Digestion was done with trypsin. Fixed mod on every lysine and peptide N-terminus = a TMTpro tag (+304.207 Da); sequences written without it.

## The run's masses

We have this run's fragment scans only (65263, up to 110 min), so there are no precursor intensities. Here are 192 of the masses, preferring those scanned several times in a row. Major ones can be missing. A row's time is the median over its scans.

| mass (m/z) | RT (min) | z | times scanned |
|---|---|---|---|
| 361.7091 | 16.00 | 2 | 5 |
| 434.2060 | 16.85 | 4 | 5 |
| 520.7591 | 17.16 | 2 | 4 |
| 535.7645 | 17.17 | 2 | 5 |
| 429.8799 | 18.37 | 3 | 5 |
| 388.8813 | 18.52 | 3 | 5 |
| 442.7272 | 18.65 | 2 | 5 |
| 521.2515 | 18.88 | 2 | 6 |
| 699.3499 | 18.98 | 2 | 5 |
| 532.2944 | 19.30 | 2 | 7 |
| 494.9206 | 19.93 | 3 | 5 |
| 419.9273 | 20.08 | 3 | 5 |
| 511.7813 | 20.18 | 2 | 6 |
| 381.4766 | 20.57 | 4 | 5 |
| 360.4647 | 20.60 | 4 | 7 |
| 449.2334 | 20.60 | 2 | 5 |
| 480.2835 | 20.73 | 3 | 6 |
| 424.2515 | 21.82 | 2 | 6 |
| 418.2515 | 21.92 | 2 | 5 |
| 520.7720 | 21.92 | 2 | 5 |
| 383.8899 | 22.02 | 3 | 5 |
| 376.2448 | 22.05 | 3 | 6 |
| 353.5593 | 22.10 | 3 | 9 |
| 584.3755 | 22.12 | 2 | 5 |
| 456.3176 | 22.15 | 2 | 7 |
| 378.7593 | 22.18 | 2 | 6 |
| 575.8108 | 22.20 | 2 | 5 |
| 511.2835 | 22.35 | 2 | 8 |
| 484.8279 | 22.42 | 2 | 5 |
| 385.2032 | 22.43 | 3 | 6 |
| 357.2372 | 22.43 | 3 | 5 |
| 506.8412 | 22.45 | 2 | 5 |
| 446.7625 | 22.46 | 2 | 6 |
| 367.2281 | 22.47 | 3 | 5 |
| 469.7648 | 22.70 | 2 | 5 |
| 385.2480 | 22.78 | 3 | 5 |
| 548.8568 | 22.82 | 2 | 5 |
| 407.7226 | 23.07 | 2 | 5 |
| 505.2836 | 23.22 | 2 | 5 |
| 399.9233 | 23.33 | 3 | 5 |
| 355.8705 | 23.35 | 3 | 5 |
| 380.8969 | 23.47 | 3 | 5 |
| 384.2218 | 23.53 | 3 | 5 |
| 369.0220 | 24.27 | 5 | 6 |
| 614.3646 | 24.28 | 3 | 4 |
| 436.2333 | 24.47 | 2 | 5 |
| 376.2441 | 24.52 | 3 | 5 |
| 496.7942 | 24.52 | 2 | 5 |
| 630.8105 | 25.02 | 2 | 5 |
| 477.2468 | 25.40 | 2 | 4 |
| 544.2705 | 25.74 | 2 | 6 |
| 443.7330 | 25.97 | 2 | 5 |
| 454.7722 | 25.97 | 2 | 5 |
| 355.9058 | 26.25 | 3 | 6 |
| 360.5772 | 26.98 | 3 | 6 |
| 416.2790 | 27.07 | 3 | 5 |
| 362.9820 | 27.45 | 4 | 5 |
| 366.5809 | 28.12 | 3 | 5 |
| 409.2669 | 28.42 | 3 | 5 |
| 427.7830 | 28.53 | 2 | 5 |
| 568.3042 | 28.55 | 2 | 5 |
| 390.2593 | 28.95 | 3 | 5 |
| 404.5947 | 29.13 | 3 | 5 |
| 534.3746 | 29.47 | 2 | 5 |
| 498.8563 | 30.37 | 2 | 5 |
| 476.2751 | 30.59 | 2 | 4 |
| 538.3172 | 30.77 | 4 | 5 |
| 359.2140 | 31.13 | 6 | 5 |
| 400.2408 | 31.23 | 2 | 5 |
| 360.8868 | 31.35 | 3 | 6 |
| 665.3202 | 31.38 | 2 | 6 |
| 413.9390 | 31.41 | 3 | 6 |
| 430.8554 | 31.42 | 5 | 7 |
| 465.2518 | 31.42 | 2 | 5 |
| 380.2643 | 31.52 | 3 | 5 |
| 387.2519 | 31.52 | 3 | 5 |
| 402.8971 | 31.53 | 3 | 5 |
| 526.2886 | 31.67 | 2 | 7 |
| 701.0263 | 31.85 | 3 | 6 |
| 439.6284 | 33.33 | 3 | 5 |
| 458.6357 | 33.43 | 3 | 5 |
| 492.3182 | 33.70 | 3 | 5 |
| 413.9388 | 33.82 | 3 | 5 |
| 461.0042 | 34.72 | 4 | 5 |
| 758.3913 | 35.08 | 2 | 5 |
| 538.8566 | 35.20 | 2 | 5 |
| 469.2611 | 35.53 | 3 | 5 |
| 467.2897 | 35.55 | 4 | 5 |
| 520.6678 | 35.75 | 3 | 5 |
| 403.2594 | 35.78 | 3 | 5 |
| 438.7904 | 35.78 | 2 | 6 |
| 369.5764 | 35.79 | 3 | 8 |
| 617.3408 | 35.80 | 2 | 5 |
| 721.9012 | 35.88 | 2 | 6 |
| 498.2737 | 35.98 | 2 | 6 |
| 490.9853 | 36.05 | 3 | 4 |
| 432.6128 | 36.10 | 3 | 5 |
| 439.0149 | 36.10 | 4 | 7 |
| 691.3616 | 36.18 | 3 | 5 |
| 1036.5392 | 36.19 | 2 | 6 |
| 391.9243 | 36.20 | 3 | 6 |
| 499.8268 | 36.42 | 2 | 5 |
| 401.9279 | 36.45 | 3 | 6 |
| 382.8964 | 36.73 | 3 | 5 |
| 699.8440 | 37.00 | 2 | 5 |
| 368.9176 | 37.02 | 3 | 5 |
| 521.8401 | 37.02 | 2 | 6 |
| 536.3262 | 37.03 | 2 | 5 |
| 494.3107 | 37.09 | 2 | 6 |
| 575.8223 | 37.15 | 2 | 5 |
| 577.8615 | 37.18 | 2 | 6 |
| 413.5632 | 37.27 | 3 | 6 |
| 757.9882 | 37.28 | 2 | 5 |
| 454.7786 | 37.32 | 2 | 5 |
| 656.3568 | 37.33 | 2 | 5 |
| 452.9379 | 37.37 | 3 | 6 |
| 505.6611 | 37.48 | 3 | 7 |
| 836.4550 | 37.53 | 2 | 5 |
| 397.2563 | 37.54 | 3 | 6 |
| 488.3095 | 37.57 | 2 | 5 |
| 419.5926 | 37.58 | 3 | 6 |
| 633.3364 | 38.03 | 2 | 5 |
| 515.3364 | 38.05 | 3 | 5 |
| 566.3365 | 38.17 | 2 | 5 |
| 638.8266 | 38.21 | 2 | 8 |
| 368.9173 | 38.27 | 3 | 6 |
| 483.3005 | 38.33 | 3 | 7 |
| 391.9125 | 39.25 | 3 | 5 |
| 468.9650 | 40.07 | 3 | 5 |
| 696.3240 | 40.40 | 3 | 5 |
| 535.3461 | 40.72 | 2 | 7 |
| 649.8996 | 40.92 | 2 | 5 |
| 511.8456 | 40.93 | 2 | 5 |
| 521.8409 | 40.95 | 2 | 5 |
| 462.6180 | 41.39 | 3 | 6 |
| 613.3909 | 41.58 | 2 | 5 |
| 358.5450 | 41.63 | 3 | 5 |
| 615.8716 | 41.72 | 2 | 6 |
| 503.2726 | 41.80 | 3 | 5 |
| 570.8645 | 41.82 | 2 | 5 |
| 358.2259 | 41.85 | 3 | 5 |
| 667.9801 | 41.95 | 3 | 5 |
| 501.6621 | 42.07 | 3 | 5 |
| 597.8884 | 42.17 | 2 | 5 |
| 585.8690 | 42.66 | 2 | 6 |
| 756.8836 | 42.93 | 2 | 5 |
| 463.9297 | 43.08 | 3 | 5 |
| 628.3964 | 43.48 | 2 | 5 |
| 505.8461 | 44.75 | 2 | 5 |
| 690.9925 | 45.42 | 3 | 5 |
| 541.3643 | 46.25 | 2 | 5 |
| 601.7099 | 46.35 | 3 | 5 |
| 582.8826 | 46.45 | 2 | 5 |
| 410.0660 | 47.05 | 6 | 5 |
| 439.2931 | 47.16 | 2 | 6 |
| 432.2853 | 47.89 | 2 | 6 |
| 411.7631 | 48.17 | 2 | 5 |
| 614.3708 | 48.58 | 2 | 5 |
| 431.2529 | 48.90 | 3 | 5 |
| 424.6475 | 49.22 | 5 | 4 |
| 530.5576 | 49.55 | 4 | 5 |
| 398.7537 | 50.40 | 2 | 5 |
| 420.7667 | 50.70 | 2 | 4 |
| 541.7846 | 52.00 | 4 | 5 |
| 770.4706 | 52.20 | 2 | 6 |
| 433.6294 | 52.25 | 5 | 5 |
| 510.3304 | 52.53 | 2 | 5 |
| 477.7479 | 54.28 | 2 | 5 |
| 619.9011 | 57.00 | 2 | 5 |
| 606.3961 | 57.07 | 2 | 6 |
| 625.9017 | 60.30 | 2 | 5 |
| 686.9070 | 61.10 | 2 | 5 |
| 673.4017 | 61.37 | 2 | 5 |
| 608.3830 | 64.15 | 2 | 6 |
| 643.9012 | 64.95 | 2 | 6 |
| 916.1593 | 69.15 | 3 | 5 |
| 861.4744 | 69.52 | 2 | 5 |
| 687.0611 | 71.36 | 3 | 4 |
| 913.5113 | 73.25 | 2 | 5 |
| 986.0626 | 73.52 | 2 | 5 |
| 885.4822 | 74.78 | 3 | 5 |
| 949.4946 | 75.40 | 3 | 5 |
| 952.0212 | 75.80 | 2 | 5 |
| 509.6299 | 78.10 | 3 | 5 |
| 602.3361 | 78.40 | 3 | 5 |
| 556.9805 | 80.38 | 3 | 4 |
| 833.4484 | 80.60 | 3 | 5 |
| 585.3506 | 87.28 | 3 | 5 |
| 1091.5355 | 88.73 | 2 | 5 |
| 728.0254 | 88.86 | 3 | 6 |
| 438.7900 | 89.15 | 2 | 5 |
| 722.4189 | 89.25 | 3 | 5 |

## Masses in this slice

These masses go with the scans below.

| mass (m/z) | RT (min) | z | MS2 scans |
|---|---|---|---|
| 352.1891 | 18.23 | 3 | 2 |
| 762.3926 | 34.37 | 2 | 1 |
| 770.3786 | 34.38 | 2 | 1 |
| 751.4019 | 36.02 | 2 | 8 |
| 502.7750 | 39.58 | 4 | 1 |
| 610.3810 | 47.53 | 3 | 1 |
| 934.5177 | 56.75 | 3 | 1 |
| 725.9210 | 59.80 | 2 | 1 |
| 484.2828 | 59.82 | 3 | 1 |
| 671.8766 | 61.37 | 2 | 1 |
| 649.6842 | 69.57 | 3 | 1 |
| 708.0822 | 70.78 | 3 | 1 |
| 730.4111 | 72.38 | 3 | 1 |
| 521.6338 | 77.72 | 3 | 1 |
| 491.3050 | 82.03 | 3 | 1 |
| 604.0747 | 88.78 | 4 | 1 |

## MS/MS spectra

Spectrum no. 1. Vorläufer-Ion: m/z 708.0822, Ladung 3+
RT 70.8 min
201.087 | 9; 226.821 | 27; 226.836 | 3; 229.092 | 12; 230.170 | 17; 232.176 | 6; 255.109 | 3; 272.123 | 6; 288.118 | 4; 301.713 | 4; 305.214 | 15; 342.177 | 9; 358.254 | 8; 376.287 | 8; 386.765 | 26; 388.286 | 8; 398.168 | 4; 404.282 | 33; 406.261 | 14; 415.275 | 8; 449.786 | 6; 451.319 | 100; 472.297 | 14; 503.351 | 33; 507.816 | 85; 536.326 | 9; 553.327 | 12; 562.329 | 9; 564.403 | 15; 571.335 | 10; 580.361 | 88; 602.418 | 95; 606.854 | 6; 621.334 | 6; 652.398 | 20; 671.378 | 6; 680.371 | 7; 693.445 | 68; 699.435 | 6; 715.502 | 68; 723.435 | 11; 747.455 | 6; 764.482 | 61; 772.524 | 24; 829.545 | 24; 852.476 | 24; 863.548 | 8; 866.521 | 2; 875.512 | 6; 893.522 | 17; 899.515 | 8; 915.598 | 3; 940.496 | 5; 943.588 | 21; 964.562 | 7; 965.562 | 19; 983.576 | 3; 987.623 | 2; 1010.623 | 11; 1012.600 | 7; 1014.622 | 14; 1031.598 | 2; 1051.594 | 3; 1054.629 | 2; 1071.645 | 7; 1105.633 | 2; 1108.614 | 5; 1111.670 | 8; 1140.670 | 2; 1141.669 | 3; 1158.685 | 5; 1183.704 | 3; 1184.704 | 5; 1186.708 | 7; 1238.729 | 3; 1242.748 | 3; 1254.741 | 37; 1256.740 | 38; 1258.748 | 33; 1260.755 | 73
Interpreted peaks: 201.087 = int. AE, 229.092 = int. GGN, 272.123 = int. AEA, 288.118 = int. SAE, 305.214 = intact tag, 342.177 = int. LGGN, 376.287 = a1, 404.282 = b1, 451.319 = y1, 503.351 = b2, 580.361 = y2, 602.418 = b3, 693.445 = y3, 715.502 = b4, 747.455 = y4-NH3, 764.482 = y4, 772.524 = b5, 829.545 = b6, 875.512 = y5-H2O, 893.522 = y5, 915.598 = a7, 943.588 = b7, 964.562 = y6, 1014.622 = b8, 1051.594 = y7, 1054.629 = b9-NH3, 1071.645 = b9, 1108.614 = y8, 1140.670 = b10-H2O, 1141.669 = b10-H2O 13C, 1158.685 = b10
Rank 1: VVVLGGNAGSAEALEK
How sure: 0.99

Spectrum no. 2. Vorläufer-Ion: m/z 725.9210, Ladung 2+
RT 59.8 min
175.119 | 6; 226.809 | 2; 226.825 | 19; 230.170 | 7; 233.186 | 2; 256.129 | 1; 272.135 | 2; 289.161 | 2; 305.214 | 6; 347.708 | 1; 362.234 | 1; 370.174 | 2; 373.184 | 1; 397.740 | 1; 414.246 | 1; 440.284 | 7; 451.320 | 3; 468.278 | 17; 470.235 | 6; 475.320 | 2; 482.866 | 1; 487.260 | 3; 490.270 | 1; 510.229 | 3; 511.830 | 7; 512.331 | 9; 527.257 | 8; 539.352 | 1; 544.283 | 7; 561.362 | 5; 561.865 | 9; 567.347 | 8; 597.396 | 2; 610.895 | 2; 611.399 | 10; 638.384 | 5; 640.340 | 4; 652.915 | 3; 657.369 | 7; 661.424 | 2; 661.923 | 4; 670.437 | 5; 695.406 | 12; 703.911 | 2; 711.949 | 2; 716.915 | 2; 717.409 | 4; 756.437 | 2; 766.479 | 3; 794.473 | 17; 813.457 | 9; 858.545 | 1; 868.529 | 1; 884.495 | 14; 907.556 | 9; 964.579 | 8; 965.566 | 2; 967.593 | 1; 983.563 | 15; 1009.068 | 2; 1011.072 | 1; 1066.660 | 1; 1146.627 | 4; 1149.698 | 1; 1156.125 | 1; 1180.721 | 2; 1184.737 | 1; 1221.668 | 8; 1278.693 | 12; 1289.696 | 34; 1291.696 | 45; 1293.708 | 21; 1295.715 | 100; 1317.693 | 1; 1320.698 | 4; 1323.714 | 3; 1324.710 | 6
Interpreted peaks: 175.119 = y1, 256.129 = int. GPT, 272.135 = y2-NH3, 289.161 = y2, 305.214 = intact tag, 370.174 = int. GPTN, 373.184 = y3-NH3, 440.284 = a1, 468.278 = b1, 470.235 = y4-NH3, 487.260 = y4, 527.257 = y5-NH3, 539.352 = a2, 544.283 = y5, 567.347 = b2, 638.384 = b3, 640.340 = y6-NH3, 657.369 = y6, 695.406 = b4, 716.915 = p-H2O++, 717.409 = p-NH3++, 756.437 = y7, 766.479 = a5, 794.473 = b5, 813.457 = y8, 884.495 = y9, 907.556 = b6, 964.579 = b7, 983.563 = y10
Rank 1: YVAGVLGPTNR
How sure: 0.99

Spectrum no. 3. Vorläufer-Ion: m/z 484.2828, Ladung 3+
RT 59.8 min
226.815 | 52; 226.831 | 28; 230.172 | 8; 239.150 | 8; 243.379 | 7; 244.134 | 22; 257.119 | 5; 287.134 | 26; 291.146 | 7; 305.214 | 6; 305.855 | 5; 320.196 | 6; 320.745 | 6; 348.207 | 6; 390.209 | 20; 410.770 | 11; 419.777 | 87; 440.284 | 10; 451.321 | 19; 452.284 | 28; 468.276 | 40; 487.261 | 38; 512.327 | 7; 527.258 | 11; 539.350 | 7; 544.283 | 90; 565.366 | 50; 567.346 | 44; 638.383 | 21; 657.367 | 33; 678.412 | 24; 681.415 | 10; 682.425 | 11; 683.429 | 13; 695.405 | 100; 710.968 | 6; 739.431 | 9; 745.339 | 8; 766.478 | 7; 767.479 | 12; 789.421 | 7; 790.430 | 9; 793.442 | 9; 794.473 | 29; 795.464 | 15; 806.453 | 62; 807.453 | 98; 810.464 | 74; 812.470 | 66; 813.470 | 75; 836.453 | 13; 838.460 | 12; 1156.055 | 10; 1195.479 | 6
Same neutral mass as scan 2, at another charge and at about the same time. The peaks in common include that scan's b1, b2, b3, b4, b5, y4, y5 and y6.
Interpreted peaks: 244.134 = y4++, 305.214 = intact tag, 390.209 = y3, 440.284 = a1, 468.276 = b1, 487.261 = y4, 527.258 = y5-NH3, 539.350 = a2, 544.283 = y5, 567.346 = b2, 638.383 = b3, 657.367 = y6, 695.405 = b4, 766.478 = a5, 794.473 = b5
Rank 1: YVAGVLGPTNR
How sure: 0.99

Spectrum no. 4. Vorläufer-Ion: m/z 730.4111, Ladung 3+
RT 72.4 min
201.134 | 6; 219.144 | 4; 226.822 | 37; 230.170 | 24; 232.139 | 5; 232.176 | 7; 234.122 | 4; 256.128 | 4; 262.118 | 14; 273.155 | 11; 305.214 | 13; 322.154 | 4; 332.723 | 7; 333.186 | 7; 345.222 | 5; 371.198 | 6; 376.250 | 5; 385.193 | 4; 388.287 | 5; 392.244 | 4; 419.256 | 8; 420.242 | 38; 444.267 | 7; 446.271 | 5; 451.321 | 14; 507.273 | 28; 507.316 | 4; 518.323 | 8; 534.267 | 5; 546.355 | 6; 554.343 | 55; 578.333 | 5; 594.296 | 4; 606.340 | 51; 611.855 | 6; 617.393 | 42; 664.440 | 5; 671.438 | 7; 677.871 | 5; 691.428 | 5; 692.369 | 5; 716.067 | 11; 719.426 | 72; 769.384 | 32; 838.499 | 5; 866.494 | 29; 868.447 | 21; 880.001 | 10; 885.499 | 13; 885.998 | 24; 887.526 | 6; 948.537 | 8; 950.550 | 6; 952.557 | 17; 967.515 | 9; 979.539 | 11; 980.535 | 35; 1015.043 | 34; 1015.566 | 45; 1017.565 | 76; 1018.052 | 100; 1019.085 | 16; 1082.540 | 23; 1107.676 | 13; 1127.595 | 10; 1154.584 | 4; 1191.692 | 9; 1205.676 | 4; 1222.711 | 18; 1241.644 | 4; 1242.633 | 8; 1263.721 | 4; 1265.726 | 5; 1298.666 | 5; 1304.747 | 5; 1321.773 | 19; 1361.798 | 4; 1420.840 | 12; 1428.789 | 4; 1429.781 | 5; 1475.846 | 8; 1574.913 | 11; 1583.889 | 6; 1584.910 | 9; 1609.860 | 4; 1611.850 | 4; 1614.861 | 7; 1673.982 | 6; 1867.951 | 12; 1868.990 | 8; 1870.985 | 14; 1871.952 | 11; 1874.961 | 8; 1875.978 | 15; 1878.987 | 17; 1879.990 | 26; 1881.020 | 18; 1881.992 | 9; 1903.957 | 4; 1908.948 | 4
Interpreted peaks: 232.139 = y2, 305.214 = intact tag, 345.222 = y3, 392.244 = a1, 420.242 = b1, 446.271 = y4, 554.343 = y8++, 611.855 = y9++, 769.384 = b3, 868.447 = b4, 885.499 = y13++, 885.998 = y13++ 13C, 967.515 = b5, 979.539 = b12++, 1082.540 = b6, 1107.676 = y8, 1205.676 = y9-NH3, 1222.711 = y9, 1304.747 = y10-NH3, 1321.773 = y10, 1420.840 = y11, 1583.889 = y12
Rank 1: DWYVVDATGKTLGR
How sure: 0.99
Likely interfering peptide: NVVVNGLVLAEDGRK [z=3] - 451.321 = y1, 518.323 = b2, 617.393 = b3, 664.440 = y3, 887.526 = b6, 1191.692 = y8, 1361.798 = y10, 1475.846 = y11, 1574.913 = y12, 1673.982 = y13

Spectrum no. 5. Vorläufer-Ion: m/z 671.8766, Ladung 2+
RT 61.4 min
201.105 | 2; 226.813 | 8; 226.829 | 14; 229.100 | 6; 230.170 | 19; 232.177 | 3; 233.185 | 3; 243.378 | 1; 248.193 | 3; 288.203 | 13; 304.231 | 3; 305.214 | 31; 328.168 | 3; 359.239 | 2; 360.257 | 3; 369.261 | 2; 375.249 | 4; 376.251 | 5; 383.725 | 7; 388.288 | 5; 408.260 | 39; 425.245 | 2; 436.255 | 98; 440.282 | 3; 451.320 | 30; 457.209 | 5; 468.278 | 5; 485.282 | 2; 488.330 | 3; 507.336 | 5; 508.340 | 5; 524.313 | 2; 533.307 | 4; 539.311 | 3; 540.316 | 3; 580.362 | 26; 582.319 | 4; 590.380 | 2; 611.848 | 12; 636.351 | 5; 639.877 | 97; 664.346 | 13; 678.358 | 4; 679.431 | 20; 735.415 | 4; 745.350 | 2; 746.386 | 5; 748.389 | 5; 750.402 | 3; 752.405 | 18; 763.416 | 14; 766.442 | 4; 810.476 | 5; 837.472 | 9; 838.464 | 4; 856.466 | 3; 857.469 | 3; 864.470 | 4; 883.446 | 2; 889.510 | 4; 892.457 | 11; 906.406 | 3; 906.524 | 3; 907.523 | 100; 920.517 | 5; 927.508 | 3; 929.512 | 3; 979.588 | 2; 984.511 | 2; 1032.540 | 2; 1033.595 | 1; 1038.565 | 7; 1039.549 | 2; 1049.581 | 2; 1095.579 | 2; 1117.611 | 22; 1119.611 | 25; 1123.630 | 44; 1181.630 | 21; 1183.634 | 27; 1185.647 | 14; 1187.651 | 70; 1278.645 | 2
Interpreted peaks: 305.214 = intact tag, 359.239 = y3, 440.282 = a1, 468.278 = b1, 582.319 = b2, 639.877 = p-CH4SO++, 766.442 = b4, 837.472 = b5, 920.517 = b6-CH4SO, 984.511 = b6, 1033.595 = b7-CH4SO
Rank 1: YNLAAM[+15.9949]IAR
How sure: 0.90

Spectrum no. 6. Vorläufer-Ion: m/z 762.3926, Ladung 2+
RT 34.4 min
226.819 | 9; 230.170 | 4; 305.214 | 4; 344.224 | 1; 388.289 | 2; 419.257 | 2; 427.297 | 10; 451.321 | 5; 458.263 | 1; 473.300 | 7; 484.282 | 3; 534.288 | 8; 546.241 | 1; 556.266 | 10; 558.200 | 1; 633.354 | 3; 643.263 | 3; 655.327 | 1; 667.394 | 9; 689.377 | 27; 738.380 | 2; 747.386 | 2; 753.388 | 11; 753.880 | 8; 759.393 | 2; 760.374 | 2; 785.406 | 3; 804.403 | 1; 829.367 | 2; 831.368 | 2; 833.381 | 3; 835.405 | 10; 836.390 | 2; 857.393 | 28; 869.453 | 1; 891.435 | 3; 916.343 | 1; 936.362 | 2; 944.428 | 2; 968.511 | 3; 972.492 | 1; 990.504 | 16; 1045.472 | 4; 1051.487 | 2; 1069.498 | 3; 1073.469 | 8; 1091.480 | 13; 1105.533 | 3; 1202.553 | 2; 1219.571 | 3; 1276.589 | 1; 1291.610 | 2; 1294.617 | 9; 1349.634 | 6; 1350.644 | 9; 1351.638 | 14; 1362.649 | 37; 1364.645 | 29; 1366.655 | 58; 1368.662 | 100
Interpreted peaks: 305.214 = intact tag, 419.257 = b1, 451.321 = y1, 534.288 = b2, 633.354 = b3, 689.377 = y3, 753.388 = p-H2O++, 753.880 = p-NH3++, 804.403 = y4, 835.405 = b5, 891.435 = y5, 972.492 = y6-H2O, 990.504 = y6, 1045.472 = a7, 1073.469 = b7, 1105.533 = y7
Rank 1: NDVSDSEK with a sodium ion in place of a proton (+21.982 Da); the site is not settled
How sure: 0.90

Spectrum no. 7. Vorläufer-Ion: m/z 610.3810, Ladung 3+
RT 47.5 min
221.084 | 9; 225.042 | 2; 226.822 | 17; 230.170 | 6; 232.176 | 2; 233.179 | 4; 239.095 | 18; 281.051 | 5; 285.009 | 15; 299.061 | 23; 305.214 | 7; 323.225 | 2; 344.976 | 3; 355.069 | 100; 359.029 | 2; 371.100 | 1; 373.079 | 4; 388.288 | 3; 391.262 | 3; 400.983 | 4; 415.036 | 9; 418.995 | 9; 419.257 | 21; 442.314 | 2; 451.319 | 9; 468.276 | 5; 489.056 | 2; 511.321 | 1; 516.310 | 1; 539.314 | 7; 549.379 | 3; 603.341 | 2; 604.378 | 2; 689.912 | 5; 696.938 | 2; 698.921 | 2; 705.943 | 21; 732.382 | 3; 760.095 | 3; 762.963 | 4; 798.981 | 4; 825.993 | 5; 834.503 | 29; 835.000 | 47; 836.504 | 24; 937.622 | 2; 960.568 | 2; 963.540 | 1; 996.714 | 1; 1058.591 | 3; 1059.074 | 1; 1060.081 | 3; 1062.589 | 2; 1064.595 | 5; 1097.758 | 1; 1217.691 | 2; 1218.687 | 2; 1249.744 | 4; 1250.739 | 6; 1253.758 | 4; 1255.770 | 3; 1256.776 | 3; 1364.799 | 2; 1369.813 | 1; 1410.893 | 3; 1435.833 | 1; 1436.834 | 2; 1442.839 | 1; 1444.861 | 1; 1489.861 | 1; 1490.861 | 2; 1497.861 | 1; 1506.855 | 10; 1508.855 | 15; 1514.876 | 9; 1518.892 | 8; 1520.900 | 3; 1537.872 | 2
Interpreted peaks: 305.214 = intact tag, 391.262 = a1, 419.257 = b1, 442.314 = y2++, 451.319 = y1, 516.310 = b2, 549.379 = y4++, 603.341 = b3, 604.378 = p-H2O+++, 689.912 = b7++, 696.938 = y7-H2O++, 705.943 = y7++, 732.382 = b4, 996.714 = y3, 1097.758 = y4, 1410.893 = y7
Rank 1: NPSETLKK
How sure: 0.90

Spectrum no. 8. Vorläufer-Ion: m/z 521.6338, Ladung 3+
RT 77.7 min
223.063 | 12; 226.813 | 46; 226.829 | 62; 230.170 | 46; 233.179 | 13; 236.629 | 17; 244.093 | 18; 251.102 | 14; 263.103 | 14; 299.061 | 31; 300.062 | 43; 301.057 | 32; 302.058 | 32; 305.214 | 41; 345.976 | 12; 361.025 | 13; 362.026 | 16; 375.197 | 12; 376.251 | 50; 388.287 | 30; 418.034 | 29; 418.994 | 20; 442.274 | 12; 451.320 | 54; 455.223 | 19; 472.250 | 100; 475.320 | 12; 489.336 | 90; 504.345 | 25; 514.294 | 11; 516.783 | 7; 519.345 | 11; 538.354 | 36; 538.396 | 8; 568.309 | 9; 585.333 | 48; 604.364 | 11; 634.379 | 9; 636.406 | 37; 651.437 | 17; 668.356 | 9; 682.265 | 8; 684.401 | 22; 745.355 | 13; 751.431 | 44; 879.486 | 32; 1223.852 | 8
Interpreted peaks: 236.629 = y4++, 305.214 = intact tag, 375.197 = y3, 376.251 = b1, 455.223 = y4-NH3, 472.250 = y4, 489.336 = b2, 568.309 = y5-NH3, 585.333 = y5, 636.406 = b3, 684.401 = y6, 751.431 = b4, 879.486 = b5
Rank 1: ALFDQVLPAER
How sure: 0.99

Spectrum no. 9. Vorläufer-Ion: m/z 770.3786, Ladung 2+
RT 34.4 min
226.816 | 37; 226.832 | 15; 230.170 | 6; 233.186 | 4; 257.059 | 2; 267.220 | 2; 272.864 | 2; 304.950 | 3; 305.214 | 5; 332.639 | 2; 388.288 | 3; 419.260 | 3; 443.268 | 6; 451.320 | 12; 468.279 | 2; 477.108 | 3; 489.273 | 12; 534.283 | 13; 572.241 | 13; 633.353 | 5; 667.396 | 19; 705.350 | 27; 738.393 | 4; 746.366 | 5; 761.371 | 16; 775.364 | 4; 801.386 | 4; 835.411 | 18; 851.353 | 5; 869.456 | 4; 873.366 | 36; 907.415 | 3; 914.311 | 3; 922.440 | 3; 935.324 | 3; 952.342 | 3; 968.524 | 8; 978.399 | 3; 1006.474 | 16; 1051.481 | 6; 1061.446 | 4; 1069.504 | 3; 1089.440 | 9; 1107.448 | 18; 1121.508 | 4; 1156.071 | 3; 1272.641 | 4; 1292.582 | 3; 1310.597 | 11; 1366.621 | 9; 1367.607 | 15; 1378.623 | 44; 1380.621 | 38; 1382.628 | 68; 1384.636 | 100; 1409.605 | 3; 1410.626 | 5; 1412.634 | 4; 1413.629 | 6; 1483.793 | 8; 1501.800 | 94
Against scan 6, this peptide measures about 15.97 Da heavier. Recurring here: scan 6's b1, b2, b3, b5 and y1. Moved by the same mass: that scan's b7 to 1089.440, y3 to 705.350, y5 to 907.415, y6 to 1006.474, y7 to 1121.508.
Interpreted peaks: 305.214 = intact tag, 419.260 = b1, 451.320 = y1, 534.283 = b2, 633.353 = b3, 705.350 = y3, 761.371 = p-H2O++, 835.411 = b5, 907.415 = y5, 922.440 = b6, 1006.474 = y6, 1061.446 = a7, 1089.440 = b7, 1121.508 = y7
Rank 1: NDVSDSEK plus a potassium ion in place of a proton (+37.956 Da), site not determined
How sure: 0.90

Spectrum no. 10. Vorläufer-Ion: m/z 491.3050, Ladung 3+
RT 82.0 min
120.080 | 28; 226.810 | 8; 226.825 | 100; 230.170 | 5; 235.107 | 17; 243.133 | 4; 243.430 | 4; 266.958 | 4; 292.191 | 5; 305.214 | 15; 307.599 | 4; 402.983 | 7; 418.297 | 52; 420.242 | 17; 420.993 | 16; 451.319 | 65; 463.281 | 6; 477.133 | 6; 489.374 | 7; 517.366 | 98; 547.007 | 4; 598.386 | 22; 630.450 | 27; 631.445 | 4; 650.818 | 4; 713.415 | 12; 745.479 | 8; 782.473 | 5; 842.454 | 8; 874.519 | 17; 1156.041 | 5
Interpreted peaks: 120.080 = imm F, 243.133 = int. LE, 305.214 = intact tag, 418.297 = b1, 451.319 = y1, 489.374 = a2, 517.366 = b2, 598.386 = y2, 630.450 = b3, 713.415 = y3, 842.454 = y4, 874.519 = b5
Rank 1: LVLEDFK
How sure: 0.99

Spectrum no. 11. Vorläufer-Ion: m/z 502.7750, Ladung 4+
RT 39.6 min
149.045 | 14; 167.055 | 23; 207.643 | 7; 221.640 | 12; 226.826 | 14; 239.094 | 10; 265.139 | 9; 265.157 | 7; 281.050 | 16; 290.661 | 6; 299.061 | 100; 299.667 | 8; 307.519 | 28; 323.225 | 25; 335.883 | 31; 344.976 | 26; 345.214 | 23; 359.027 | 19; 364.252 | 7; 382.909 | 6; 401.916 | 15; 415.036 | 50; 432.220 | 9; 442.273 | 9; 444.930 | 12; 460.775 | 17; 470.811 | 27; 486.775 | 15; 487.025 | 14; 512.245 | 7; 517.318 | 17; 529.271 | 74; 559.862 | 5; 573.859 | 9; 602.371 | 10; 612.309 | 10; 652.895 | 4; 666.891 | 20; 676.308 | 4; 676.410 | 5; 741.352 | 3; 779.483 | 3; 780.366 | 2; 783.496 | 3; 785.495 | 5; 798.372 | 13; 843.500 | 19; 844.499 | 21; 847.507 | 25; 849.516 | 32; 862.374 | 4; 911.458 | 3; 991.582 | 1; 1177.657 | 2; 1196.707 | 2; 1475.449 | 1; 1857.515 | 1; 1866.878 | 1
Interpreted peaks: none made
Rank 1: unassigned

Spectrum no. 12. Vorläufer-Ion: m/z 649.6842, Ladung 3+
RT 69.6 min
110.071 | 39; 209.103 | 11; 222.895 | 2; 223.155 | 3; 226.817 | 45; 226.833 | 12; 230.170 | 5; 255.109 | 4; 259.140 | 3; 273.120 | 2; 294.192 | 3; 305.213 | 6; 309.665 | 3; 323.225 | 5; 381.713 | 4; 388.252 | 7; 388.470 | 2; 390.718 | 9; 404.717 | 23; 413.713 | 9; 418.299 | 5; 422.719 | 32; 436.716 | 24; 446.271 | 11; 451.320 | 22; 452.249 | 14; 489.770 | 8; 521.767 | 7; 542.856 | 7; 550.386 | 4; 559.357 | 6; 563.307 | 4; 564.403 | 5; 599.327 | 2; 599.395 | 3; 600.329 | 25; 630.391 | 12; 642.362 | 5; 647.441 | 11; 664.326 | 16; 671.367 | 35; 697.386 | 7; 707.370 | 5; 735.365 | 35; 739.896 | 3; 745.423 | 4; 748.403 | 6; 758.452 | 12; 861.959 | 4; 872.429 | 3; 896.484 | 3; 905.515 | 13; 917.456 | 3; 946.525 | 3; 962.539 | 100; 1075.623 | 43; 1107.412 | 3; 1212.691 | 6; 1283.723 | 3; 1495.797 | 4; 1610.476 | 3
Interpreted peaks: 110.071 = imm H, 209.103 = int. AH, 259.140 = y2-NH3, 305.213 = intact tag, 436.716 = b5++, 446.271 = y4, 452.249 = b1, 521.767 = b7++, 559.357 = y5, 600.329 = b3-CH4SO, 630.391 = y6, 642.362 = y12++, 664.326 = b3, 671.367 = b4-CH4SO, 707.370 = a4, 735.365 = b4, 739.896 = y14-NH3++, 748.403 = y14++, 758.452 = y7, 872.429 = b5, 905.515 = y8, 962.539 = y9, 1075.623 = y10, 1212.691 = y11, 1283.723 = y12, 1495.797 = y14
Rank 1: M[+15.9949]PDAHIGFQALGLTR
How sure: 0.99

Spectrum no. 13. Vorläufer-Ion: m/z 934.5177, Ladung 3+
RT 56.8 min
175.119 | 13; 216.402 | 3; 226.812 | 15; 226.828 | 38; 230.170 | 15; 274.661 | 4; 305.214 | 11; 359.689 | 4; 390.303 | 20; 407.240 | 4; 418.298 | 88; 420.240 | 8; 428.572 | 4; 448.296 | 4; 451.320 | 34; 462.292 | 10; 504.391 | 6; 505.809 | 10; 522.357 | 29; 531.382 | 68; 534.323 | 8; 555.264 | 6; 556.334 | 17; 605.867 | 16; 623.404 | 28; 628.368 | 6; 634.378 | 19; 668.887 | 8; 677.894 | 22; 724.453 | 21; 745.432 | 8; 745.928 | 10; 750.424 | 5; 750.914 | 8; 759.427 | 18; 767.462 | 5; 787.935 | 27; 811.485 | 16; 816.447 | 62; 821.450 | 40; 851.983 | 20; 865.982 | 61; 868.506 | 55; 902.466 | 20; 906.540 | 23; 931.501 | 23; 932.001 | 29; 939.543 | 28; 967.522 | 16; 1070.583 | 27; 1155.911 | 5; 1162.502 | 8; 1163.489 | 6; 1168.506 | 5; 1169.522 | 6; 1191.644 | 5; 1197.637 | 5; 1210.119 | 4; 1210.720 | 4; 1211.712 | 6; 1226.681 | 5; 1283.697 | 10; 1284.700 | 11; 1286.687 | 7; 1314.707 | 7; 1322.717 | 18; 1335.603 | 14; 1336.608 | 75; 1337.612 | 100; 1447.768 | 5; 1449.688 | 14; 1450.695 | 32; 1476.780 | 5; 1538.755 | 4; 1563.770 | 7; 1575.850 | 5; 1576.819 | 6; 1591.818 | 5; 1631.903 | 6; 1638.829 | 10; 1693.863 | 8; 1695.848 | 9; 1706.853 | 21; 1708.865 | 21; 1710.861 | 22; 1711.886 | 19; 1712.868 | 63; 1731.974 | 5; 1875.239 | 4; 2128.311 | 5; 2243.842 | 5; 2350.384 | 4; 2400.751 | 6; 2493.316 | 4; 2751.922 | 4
Interpreted peaks: 305.214 = intact tag, 420.240 = b1, 451.320 = y1, 462.292 = b3++, 505.809 = b4++, 522.357 = y2, 556.334 = b5++, 605.867 = b6++, 623.404 = y3, 634.378 = b7++, 668.887 = b8-H2O++, 677.894 = b8++, 724.453 = y4, 750.424 = b9-H2O++, 750.914 = b9-NH3++, 759.427 = b9++, 787.935 = b10++, 811.485 = y5, 816.447 = b11++, 865.982 = b12++, 868.506 = y6, 931.501 = b13++, 932.001 = b13++ 13C, 939.543 = y7, 1070.583 = y8, 1210.720 = b6, 1226.681 = y10, 1283.697 = y11, 1284.700 = y11 13C
Rank 1: DKASTVGSYGGVMAGSTTAK isolated at M+1
How sure: 0.99

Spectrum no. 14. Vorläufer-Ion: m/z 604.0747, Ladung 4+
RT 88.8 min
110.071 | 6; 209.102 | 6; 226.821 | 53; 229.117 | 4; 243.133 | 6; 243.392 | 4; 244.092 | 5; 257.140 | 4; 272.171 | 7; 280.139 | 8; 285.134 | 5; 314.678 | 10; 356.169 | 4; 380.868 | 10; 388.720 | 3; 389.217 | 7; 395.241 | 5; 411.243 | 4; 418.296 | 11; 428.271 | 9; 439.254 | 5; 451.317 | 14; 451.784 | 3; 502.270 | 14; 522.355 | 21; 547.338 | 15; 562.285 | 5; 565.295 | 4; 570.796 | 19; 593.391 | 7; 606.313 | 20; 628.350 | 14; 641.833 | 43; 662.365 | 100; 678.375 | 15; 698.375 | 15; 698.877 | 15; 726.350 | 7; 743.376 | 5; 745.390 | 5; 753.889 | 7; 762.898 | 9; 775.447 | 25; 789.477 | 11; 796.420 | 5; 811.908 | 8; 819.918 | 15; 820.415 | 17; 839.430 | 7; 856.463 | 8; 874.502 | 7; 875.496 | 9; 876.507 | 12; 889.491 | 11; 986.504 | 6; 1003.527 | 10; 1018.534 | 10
Interpreted peaks: 110.071 = imm H, 209.102 = int. AH, 229.117 = int. DI, 243.133 = int. EL, 244.092 = int. NE, 257.140 = int. HF-CO, 272.171 = y2, 280.139 = int. AAH, 285.134 = int. HF, 314.678 = y5++, 356.169 = int. AHF, 380.868 = y9+++, 411.243 = y3-NH3, 418.296 = b1, 428.271 = y3, 502.270 = y8++, 547.338 = b2, 562.285 = y9-NH3++, 570.796 = y9++, 606.313 = y10++, 628.350 = y5, 641.833 = y11++, 662.365 = b3, 698.375 = y12++, 698.877 = y12++ 13C, 726.350 = y6-NH3, 743.376 = y6, 753.889 = y13-H2O++, 762.898 = y13++, 775.447 = b4, 819.918 = y14++, 820.415 = y14++ 13C, 839.430 = y7-NH3, 856.463 = y7, 889.491 = b5, 986.504 = y8-NH3, 1003.527 = y8, 1018.534 = b6
Rank 1: LEDINELAAHFLDAERPR
How sure: 0.99

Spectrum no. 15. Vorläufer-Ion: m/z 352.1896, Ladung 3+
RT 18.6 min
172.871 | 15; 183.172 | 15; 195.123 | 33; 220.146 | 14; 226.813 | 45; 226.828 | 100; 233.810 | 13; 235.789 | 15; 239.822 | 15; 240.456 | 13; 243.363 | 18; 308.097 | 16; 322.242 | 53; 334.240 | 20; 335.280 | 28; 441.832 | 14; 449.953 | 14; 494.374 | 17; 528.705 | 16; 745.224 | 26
Interpreted peaks: none made
Rank 1: none found

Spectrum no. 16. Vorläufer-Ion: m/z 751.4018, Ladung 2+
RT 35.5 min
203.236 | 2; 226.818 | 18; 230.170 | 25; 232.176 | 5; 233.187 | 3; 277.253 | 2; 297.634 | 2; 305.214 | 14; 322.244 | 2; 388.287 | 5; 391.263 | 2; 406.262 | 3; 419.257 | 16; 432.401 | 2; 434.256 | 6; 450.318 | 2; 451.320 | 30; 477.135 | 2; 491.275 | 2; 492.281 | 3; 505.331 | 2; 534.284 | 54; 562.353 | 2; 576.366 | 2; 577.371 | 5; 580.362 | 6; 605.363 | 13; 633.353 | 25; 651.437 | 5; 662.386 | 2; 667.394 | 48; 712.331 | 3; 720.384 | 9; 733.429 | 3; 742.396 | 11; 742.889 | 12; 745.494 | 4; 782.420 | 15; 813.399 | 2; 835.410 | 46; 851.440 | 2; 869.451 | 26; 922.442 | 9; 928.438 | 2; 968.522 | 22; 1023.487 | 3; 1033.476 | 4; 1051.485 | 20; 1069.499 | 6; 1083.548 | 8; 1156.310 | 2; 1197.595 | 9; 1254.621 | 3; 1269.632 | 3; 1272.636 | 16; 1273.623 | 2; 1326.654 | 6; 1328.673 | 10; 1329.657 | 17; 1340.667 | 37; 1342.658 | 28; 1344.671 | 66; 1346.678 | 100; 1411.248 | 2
Compared with scan 6, the neutral mass is about 21.98 Da lighter. Shared peaks include scan 6's b1, b2, b3, b5 and y1. Moved by the same mass: that scan's b7 to 1051.485, y3 to 667.394, y4 to 782.420, y5 to 869.451, y6 to 968.522.
Interpreted peaks: 305.214 = intact tag, 391.263 = a1, 419.257 = b1, 451.320 = y1, 534.284 = b2, 562.353 = y2-H2O, 580.362 = y2, 605.363 = a3, 633.353 = b3, 667.394 = y3, 720.384 = b4, 742.396 = p-H2O++, 742.889 = p-NH3++, 782.420 = y4, 835.410 = b5, 851.440 = y5-H2O, 869.451 = y5, 922.442 = b6, 968.522 = y6, 1023.487 = a7, 1033.476 = b7-H2O, 1051.485 = b7, 1083.548 = y7
Rank 1: NDVSDSEK
How sure: 0.99

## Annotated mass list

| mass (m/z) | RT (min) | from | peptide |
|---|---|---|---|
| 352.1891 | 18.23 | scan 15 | unknown |
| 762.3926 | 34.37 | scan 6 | NDVSDSEK with a sodium ion in place of a proton (+21.982 Da); the site is not settled |
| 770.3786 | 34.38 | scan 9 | NDVSDSEK + a potassium ion in place of a proton (+37.956 Da) (site open) |
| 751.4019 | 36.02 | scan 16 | NDVSDSEK |
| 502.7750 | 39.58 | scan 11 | unknown |
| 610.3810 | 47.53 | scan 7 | NPSETLKK |
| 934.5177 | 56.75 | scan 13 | DKASTVGSYGGVMAGSTTAK isolated at M+1 |
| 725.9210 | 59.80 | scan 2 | YVAGVLGPTNR |
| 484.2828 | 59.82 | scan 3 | YVAGVLGPTNR |
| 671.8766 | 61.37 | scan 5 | YNLAAM[+15.9949]IAR |
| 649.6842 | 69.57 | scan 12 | M[+15.9949]PDAHIGFQALGLTR |
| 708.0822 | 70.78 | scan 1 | VVVLGGNAGSAEALEK |
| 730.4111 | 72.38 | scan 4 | DWYVVDATGKTLGR |
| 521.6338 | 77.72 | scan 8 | ALFDQVLPAER |
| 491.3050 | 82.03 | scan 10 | LVLEDFK |
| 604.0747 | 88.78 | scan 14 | LEDINELAAHFLDAERPR |